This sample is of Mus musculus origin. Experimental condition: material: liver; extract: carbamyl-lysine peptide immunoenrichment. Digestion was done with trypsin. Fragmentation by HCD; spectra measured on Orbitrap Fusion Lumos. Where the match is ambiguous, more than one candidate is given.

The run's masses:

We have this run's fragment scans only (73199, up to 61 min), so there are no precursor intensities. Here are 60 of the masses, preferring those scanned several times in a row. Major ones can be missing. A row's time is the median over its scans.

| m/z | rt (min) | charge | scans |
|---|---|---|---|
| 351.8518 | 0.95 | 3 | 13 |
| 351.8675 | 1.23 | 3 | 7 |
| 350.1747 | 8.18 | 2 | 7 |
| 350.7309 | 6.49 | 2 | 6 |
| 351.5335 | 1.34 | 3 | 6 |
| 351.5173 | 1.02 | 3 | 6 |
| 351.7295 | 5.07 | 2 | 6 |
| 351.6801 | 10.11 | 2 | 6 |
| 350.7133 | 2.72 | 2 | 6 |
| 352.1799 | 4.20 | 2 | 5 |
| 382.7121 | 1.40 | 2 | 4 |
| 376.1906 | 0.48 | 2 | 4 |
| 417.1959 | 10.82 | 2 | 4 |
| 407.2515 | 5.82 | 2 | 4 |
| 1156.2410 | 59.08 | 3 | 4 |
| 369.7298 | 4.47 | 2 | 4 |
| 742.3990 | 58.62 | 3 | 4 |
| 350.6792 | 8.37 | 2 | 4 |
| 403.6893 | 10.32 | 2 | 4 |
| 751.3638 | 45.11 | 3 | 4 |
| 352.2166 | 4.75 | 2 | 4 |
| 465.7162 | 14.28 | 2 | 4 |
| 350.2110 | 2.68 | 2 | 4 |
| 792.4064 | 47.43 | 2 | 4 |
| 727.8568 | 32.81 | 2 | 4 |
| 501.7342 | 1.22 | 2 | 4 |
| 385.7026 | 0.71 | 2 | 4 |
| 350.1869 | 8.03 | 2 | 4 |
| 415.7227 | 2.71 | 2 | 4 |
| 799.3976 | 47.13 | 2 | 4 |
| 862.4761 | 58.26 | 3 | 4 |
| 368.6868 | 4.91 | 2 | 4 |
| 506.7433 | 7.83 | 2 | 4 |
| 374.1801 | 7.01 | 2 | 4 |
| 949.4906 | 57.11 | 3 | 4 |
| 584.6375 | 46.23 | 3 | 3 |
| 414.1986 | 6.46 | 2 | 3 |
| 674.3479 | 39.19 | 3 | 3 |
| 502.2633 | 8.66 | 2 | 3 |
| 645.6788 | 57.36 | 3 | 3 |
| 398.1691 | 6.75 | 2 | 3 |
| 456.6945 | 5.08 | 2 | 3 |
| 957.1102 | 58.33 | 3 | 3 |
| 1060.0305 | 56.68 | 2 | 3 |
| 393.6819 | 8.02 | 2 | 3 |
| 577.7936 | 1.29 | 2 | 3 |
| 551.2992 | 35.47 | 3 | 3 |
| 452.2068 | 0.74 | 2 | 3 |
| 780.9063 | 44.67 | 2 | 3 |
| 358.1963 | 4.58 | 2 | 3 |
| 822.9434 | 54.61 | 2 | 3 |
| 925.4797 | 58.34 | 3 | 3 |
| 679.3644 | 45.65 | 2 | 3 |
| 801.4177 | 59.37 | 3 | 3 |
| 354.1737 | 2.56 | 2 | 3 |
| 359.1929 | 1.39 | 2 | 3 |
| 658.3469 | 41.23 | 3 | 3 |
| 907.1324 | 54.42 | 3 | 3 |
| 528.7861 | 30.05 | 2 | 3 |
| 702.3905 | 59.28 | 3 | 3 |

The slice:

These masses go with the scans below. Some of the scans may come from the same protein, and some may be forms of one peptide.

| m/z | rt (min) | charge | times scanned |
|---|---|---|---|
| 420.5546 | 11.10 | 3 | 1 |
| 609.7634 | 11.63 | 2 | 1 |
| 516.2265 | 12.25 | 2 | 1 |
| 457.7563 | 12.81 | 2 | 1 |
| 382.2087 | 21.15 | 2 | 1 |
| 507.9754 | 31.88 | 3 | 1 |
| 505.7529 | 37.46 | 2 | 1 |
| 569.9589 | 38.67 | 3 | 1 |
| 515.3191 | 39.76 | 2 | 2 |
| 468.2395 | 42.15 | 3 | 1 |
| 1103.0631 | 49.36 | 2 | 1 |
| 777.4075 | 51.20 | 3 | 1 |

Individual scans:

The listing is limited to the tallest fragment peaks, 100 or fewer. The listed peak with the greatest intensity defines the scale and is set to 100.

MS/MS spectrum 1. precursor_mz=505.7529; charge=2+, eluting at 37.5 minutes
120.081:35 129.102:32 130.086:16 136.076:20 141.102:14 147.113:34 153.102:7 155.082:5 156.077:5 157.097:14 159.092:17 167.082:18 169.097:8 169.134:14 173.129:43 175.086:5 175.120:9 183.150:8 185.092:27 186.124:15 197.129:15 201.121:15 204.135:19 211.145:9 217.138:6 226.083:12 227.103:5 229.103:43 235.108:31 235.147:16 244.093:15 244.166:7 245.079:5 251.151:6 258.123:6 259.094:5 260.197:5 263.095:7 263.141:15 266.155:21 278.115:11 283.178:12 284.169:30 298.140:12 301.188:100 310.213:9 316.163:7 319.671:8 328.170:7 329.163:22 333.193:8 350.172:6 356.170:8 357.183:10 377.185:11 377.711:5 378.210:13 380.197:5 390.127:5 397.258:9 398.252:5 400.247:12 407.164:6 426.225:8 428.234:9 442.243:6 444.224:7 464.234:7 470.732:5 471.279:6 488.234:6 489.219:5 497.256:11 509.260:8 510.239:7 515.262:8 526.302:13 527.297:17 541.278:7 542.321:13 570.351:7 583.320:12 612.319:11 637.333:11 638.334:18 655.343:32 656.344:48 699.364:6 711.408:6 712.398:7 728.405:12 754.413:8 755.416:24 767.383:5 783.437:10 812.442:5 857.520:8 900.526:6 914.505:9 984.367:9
Call: RESPPS[Dehydrated]AER (0.20); else RESPPSAE[Dehydrated]R (0.15); else EGGTMALFGK (0.05)
Source protein: Tensin-3 (Tns3, Q5SSZ5), if the peptide is right
What each peak is under the best match: 638.33 [y6], 357.18 [y3-H2O], 175.12 [y1], 319.67 [y6 2+], 541.28 [y5], 444.22 [y4]

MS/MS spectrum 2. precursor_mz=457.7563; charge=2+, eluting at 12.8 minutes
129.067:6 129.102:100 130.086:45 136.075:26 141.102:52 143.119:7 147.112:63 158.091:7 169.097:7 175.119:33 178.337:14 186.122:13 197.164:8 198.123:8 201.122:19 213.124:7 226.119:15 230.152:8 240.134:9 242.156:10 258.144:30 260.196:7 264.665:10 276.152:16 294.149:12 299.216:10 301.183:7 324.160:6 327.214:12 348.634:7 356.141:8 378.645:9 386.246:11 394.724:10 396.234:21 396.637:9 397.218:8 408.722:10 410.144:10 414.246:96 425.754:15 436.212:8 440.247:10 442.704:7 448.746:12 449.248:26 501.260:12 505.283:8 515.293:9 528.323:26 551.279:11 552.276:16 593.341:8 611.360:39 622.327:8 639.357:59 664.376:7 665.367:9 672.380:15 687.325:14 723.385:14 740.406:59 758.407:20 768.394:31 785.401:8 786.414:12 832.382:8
Call: RGLSPQEK (0.95)
Source protein: Tensin-3 (Tns3, Q5SSZ5)
What each peak is: 129.10 [y1-H2O], 414.25 [b4], 147.11 [y1], 639.36 [b6], 740.41 [y7-H2O], 130.09 [y1-NH3], 611.36 [a6], 768.39 [b7], 258.14 [y2-H2O], 449.25 [parent-NH3 2+], 396.23 [b4-H2O], 758.41 [y7], 201.12 [internal LS], 276.15 [y2], 226.12 [internal PQ], 501.26 [y4], 448.75 [parent-H2O 2+], 327.21 [b3], 299.22 [a3], 198.12 [internal PQ-CO], 397.22 [b4-NH3], 622.33 [b6-NH3]

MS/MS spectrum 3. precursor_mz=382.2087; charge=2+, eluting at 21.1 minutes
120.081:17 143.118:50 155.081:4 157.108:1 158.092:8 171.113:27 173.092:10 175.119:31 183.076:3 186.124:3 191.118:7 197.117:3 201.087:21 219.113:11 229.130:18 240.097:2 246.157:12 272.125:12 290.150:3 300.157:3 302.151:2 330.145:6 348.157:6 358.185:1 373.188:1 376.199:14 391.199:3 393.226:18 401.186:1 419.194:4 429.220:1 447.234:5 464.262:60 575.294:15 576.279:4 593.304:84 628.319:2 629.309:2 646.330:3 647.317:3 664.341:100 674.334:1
Call: VAEAFAR (0.99)
Source protein: Glycerol-3-phosphate dehydrogenase [NAD(+)], cytoplasmic (Gpd1, P13707) (or a close relative)
What each peak is: 664.34 [y6], 593.30 [y5], 464.26 [y4], 143.12 [a2], 175.12 [y1], 171.11 [b2], 201.09 [internal AE], 229.13 [y2-NH3], 393.23 [y3], 120.08 [immonium F], 575.29 [y5-H2O], 376.20 [y3-NH3], 272.13 [internal AEA], 246.16 [y2], 219.11 [internal AF], 173.09 [internal AE-CO], 158.09 [y1-NH3], 191.12 [internal AF-CO], 330.15 [internal EAF-H2O], 348.16 [internal EAF], 447.23 [y4-NH3], 419.19 [internal AEAF], 576.28 [y5-NH3], 646.33 [y6-H2O], 290.15 [internal AFA], 300.16 [b3], 647.32 [y6-NH3], 183.08 [internal AE-H2O], 157.11 [y1-H2O]

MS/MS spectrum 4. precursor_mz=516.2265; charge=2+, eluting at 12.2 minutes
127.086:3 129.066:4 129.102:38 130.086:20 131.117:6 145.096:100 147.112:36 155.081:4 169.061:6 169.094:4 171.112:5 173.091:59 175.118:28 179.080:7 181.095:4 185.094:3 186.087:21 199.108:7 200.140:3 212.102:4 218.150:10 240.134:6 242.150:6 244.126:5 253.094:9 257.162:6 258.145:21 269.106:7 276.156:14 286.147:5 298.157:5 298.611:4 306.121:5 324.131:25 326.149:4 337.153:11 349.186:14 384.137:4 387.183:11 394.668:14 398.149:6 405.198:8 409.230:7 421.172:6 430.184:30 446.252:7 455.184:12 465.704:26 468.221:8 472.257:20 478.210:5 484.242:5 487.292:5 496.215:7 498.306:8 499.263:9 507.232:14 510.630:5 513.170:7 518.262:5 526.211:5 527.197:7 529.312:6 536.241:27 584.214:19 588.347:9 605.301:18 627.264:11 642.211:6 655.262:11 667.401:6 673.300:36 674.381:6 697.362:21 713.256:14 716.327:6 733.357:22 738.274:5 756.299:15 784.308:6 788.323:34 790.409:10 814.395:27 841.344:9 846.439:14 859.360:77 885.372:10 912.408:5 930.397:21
Call: TAADHMEEK (0.99)
Source protein: Rab GTPase-binding effector protein 1 (Rabep1, O35551)
What each peak is: 145.10 [a2], 859.36 [y7], 173.09 [b2], 129.10 [y1-H2O], 147.11 [y1], 673.30 [y5], 788.32 [y6], 430.18 [y7 2+], 536.24 [y4], 465.70 [y8 2+], 324.13 [internal ADH], 258.15 [y2-H2O], 930.40 [y8], 130.09 [y1-NH3], 756.30 [b7], 276.16 [y2], 394.67 [y6 2+], 387.18 [y3-H2O], 337.15 [y5 2+], 627.26 [b6], 253.09 [internal DH], 841.34 [y7-H2O], 405.20 [y3], 468.22 [a5], 269.11 [internal HM], 496.22 [b5], 421.17 [y7-H2O 2+], 398.15 [internal HME], 244.13 [b3], 478.21 [b5-H2O], 155.08 [b2-H2O]

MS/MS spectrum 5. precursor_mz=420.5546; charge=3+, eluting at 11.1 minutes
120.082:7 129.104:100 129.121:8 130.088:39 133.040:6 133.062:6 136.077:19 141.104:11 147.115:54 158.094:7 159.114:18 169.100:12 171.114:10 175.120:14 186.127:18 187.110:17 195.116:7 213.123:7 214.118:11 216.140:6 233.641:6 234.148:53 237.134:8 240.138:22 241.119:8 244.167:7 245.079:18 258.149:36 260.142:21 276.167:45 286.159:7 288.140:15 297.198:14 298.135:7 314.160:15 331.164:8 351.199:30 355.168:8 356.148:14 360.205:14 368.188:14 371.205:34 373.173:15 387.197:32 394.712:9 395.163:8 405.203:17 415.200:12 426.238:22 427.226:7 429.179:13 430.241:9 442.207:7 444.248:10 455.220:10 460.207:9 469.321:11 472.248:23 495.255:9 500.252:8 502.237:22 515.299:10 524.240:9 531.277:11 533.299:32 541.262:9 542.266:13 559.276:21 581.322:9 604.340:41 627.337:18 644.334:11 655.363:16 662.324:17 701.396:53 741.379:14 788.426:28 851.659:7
Call: KEDVSPAKEEK (0.99)
Source protein: Protein OS-9 (Os9, Q8K2C7)
What each peak is: 129.10 [y1-H2O], 147.12 [y1], 701.40 [y6], 604.34 [y5], 130.09 [y1-NH3], 258.15 [b2], 533.30 [y4], 387.20 [y3-H2O], 351.20 [y6 2+], 788.43 [y7], 472.25 [b4], 426.24 [internal PAKE], 240.14 [b2-H2O], 559.28 [b5], 405.20 [y3], 373.17 [b3], 297.20 [internal PAK], 356.15 [b3-NH3], 444.25 [y8 2+], 455.22 [b4-NH3], 394.71 [y7 2+], 541.26 [b5-H2O], 355.17 [b3-H2O], 241.12 [b2-NH3]

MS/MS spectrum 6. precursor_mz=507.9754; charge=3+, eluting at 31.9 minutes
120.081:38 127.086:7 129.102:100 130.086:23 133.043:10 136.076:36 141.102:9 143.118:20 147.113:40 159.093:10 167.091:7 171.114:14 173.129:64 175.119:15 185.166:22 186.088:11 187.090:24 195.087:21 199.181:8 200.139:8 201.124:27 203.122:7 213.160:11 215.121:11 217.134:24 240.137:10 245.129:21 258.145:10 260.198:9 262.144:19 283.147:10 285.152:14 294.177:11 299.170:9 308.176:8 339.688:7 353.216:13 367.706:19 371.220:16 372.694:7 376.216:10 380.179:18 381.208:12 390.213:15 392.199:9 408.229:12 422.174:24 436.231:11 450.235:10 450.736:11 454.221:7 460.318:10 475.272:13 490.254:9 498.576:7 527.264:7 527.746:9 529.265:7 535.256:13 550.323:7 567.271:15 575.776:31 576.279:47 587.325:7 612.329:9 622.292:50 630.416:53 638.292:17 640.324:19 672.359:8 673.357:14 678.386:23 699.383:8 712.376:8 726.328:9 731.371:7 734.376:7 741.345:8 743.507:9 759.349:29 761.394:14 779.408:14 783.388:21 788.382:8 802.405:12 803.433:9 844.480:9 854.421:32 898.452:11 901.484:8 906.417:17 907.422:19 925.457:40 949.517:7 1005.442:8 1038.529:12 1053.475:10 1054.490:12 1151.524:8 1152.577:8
Call: GHLK[Carbamidomethyl]ANTIGISLIK (0.70)
Source protein: Glycerol-3-phosphate dehydrogenase [NAD(+)], cytoplasmic (Gpd1, P13707), if the peptide is right
What each peak is: 129.10 [y1-H2O], 630.42 [y6], 147.11 [y1], 130.09 [y1-NH3], 195.09 [b2], 390.21 [b7 2+], 761.39 [b7-H2O], 779.41 [b7], 475.27 [b9 2+], 381.21 [b7-H2O 2+], 460.32 [y4], 743.51 [y7], 260.20 [y2], 308.18 [b3], 949.52 [b9], 339.69 [b6 2+], 167.09 [a2]

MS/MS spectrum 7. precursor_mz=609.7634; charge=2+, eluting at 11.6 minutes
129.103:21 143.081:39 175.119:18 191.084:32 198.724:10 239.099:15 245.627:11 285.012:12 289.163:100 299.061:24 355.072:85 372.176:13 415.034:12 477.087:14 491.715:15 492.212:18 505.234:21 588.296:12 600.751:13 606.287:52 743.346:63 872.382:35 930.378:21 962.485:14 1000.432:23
Call: SMQEHTTDNR (0.99)
Source protein: Synaptojanin-1 (Synj1, Q8CHC4)
What each peak is: 289.16 [y2], 743.35 [y6], 606.29 [y5], 872.38 [y7], 191.08 [a2], 1000.43 [y8], 505.23 [y4], 930.38 [b8], 175.12 [y1], 492.21 [y8-NH3 2+], 491.72 [y8-H2O 2+], 600.75 [parent-H2O 2+], 372.18 [y6 2+]

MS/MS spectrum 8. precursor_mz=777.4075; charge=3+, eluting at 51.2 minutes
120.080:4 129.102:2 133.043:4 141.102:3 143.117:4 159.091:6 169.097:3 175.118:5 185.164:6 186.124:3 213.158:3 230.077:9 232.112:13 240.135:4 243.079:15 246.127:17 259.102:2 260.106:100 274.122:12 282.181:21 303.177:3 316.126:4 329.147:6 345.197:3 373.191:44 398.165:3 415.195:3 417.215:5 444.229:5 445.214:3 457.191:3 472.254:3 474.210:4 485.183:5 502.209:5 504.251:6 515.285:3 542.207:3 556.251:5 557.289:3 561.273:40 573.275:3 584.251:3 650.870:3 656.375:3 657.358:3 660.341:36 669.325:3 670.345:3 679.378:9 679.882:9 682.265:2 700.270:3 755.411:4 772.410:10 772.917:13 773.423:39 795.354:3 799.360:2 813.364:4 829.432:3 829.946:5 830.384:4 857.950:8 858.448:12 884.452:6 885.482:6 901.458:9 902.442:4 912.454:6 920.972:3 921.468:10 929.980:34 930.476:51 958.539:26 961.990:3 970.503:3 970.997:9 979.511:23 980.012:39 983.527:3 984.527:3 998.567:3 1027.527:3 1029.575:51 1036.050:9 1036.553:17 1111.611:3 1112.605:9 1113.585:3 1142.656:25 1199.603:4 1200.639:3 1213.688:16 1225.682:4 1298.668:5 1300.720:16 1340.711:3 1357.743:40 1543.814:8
Call: VC[Carbamidomethyl]IVGSGNWGSAIAK[Carbamidomethyl]IVGSNAGR (0.90)
Source protein: Glycerol-3-phosphate dehydrogenase [NAD(+)], cytoplasmic (Gpd1, P13707)
What each peak is: 260.11 [b2], 1029.58 [y10], 930.48 [y19 2+ M+1], 373.19 [b3], 561.27 [y6], 1357.74 [y14], 980.01 [y20 2+ M+1], 773.42 [y8], 660.34 [y7], 929.98 [y19 2+], 958.54 [y9], 1142.66 [y11], 979.51 [y20 2+], 246.13 [internal C[Carbamidomethyl]I-CO], 1036.55 [y21 2+ M+1], 1300.72 [y13], 1213.69 [y12], 232.11 [a2], 772.92 [y15 2+ M+1], 858.45 [y17 2+ M+1], 274.12 [internal C[Carbamidomethyl]I], 921.47 [y19-NH3 2+], 772.41 [y15 2+], 679.88 [y14 2+ M+1], 1036.05 [y21 2+], 901.46 [y18 2+], 679.38 [y14 2+], 971.00 [y20-NH3 2+], 1543.81 [y15], 857.95 [y17 2+], 185.16 [internal IV-CO], 504.25 [y5], 159.09 [immonium W], 885.48 [b17 2+], 175.12 [y1], 417.22 [y4], 133.04 [immonium C(cam)], 316.13 [internal GSGN], 755.41 [y8-H2O], 829.43 [y16 2+], 472.25 [b4], 970.50 [y20-H2O 2+], 213.16 [internal IV], 303.18 [y3], 1340.71 [y14-NH3], 920.97 [y19-H2O 2+], 1027.53 [y21-NH3 2+], 345.20 [a3], 650.87 [y13 2+], 515.29 [y10 2+], 259.10 [internal SGN]

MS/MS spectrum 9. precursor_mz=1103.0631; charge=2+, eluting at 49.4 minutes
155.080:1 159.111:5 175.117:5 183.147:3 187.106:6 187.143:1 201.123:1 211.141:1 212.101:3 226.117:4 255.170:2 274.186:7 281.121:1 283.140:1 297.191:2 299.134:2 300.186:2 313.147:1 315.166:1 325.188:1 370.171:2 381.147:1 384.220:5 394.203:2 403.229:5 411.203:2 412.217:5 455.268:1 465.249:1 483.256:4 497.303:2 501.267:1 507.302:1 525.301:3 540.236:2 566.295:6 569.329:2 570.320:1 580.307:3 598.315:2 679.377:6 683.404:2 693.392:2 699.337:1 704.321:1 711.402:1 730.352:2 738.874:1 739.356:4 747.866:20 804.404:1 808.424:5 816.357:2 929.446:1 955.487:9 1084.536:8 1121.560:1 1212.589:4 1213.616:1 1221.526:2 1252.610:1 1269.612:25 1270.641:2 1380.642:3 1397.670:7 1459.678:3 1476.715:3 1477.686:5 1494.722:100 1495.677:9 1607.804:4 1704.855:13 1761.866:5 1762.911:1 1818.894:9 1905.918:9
Call: SVLSGGPLPQGQEFELYEVR (0.99)
Source protein: Carbonic anhydrase-related protein (Ca8, P28651)
What each peak is: 1494.72 [y12], 1269.61 [y10], 747.87 [y12 2+], 1704.86 [y14], 1818.89 [y16], 955.49 [y7], 1905.92 [y17], 1084.54 [y8], 274.19 [y2], 1397.67 [y11], 679.38 [y5], 187.11 [b2], 566.30 [y4], 1761.87 [y15], 1477.69 [y12-NH3], 159.11 [a2], 403.23 [y3], 175.12 [y1], 808.42 [y6], 226.12 [internal PQ], 483.26 [b6-H2O], 739.36 [y12-NH3 2+], 1212.59 [y9], 1607.80 [y13], 1476.72 [y12-H2O], 212.10 [internal GGP], 580.31 [b7-H2O], 1380.64 [y11-NH3], 598.32 [b7], 693.39 [b8-H2O], 683.40 [a8], 299.13 [internal SGGP], 155.08 [internal GP], 711.40 [b8], 501.27 [b6], 315.17 [internal LSGG], 325.19 [internal GGPL], 201.12 [internal LS], 570.32 [a7], 699.34 [y11 2+], 283.14 [internal PQG], 804.40 [y13 2+]

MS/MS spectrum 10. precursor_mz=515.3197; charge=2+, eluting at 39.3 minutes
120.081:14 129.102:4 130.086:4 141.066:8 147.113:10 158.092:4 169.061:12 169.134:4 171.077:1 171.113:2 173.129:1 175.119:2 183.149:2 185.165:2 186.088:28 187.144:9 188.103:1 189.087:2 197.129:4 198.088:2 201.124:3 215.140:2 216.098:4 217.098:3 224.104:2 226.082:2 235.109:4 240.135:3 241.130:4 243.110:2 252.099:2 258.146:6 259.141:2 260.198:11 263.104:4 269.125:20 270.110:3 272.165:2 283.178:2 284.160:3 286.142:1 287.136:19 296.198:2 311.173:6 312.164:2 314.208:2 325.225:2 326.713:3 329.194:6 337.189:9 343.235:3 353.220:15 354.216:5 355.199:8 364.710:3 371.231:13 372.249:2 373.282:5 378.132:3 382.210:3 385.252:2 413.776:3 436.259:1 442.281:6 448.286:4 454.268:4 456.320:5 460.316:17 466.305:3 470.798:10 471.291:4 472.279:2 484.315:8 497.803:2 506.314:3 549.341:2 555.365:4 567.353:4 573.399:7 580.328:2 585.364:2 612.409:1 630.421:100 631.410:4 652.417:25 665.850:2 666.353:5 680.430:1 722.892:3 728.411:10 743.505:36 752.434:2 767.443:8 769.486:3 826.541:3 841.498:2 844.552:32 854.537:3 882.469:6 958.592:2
Call: ANTIGISLIK (0.99)
Source protein: Glycerol-3-phosphate dehydrogenase [NAD(+)], cytoplasmic (Gpd1, P13707)
What each peak is: 630.42 [y6], 743.51 [y7], 844.55 [y8], 186.09 [b2], 269.13 [b3-H2O], 287.14 [b3], 460.32 [y4], 371.23 [internal IGIS], 169.06 [b2-NH3], 260.20 [y2], 470.80 [y9-H2O 2+], 147.11 [y1], 187.14 [internal TI-CO], 573.40 [y5], 258.15 [internal GIS], 373.28 [y3], 130.09 [y1-NH3], 197.13 [internal TI-H2O], 471.29 [y9-NH3 2+], 216.10 [internal NT], 129.10 [y1-H2O], 158.09 [a2], 413.78 [y8-H2O 2+], 240.14 [internal GIS-H2O], 270.11 [b3-NH3], 382.21 [b4-H2O], 506.31 [parent-H2O 2+], 826.54 [y8-H2O], 201.12 [internal IS], 314.21 [internal ISL], 259.14 [a3], 215.14 [internal TI], 198.09 [internal NT-H2O], 958.59 [y9], 752.43 [b8-H2O], 171.11 [internal IG], 296.20 [internal ISL-H2O], 188.10 [internal NT-CO], 173.13 [internal IS-CO], 612.41 [y6-H2O]
Likely interfering peptide: FDDPLLGPR, 2+, precursor 515.27. Ions: 175.12 [y1], 263.10 [b2], 329.19 [y3], 378.13 [b3], 442.28 [y4], 555.37 [y5], 652.42 [y6], 767.44 [y7], 882.47 [y8]

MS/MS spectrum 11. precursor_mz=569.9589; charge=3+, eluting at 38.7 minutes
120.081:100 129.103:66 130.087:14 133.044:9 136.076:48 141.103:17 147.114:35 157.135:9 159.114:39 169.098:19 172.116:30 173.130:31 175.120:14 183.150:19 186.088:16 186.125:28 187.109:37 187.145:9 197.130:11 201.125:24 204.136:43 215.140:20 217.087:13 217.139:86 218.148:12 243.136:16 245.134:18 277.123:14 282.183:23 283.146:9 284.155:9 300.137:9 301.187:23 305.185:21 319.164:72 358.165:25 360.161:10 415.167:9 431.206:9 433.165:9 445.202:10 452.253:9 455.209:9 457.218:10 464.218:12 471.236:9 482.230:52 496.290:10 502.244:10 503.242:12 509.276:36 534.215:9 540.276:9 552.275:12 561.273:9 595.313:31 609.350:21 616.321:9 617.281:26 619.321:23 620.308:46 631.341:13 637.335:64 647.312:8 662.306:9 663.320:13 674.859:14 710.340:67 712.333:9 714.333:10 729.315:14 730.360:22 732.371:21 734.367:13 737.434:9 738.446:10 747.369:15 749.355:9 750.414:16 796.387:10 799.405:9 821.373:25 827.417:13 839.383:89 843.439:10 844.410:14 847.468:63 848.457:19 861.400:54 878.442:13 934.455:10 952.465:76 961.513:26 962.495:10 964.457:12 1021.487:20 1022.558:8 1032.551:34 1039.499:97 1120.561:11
Call: MLDMK[Carbamidomethyl]ANPIQGFSAK (0.70)
Source protein: Cytochrome c oxidase subunit 4 isoform 1, mitochondrial (Cox4i1, P19783), if the peptide is right
What each peak is: 120.08 [immonium F], 217.14 [a2], 129.10 [y1-H2O], 637.34 [y6], 847.47 [y8], 861.40 [b7], 620.31 [y6-NH3], 509.28 [y5], 147.11 [y1], 1032.55 [y10], 961.51 [y9], 201.13 [y2-NH3], 619.32 [y6-H2O], 732.37 [y13 2+], 305.19 [y3], 245.13 [b2], 750.41 [y7], 130.09 [y1-NH3], 674.86 [y12 2+], 218.15 [y2], 502.24 [internal MK[Carbamidomethyl]AN], 360.16 [b3], 431.21 [b7 2+], 452.25 [y4]

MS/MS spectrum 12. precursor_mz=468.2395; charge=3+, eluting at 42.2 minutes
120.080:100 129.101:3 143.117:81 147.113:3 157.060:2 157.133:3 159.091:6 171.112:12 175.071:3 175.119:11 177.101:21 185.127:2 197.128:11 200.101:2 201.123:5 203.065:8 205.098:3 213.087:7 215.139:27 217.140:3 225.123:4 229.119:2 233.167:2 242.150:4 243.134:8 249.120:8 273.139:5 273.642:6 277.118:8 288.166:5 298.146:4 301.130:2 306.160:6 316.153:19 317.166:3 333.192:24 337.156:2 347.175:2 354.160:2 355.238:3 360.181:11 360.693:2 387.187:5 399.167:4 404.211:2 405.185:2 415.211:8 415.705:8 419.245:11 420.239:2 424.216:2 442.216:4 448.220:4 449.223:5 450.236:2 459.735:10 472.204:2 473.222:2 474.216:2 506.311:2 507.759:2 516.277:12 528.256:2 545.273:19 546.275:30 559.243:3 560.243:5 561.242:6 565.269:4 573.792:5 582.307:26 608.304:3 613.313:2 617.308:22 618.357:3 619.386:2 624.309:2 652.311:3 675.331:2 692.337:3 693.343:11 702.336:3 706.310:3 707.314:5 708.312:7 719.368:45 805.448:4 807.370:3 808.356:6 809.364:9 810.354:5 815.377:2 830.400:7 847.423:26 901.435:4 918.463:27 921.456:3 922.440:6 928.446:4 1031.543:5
Call: unknown

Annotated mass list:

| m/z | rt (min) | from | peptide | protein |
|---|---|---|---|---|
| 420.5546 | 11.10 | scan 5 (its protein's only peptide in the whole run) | KEDVSPAKEEK | Os9 (rests on one peptide) |
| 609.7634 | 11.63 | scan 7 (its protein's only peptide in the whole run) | SMQEHTTDNR | Synj1 (rests on one peptide) |
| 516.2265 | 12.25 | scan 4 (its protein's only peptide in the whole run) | TAADHMEEK | Rabep1 (rests on one peptide) |
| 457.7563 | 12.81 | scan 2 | RGLSPQEK | Tns3 |
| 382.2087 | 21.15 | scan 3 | VAEAFAR | Gpd1 (or a close relative) |
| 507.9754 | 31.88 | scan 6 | GHLK[Carbamidomethyl]ANTIGISLIK (uncertain) | Gpd1, if the peptide is right |
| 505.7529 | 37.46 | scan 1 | RESPPS[Dehydrated]AER (only a guess) | Tns3, if the peptide is right |
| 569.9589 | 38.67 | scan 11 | MLDMK[Carbamidomethyl]ANPIQGFSAK (uncertain) | Cox4i1, if the peptide is right |
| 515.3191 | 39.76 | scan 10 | ANTIGISLIK | Gpd1 |
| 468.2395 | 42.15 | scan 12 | unlabelled | - |
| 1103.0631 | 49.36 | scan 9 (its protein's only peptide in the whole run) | SVLSGGPLPQGQEFELYEVR | Ca8 (rests on one peptide) |
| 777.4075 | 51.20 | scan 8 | VC[Carbamidomethyl]IVGSGNWGSAIAK[Carbamidomethyl]IVGSNAGR | Gpd1 |

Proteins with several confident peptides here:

- Scans 3, 8 and 10: 3 peptides of Glycerol-3-phosphate dehydrogenase [NAD(+)], cytoplasmic (Gpd1, P13707). These scans cover residues 6-28, 111-120 and 273-279 of its 349 residues. 1 of the peptides could also come from a close relative. Scan 6 may belong here too.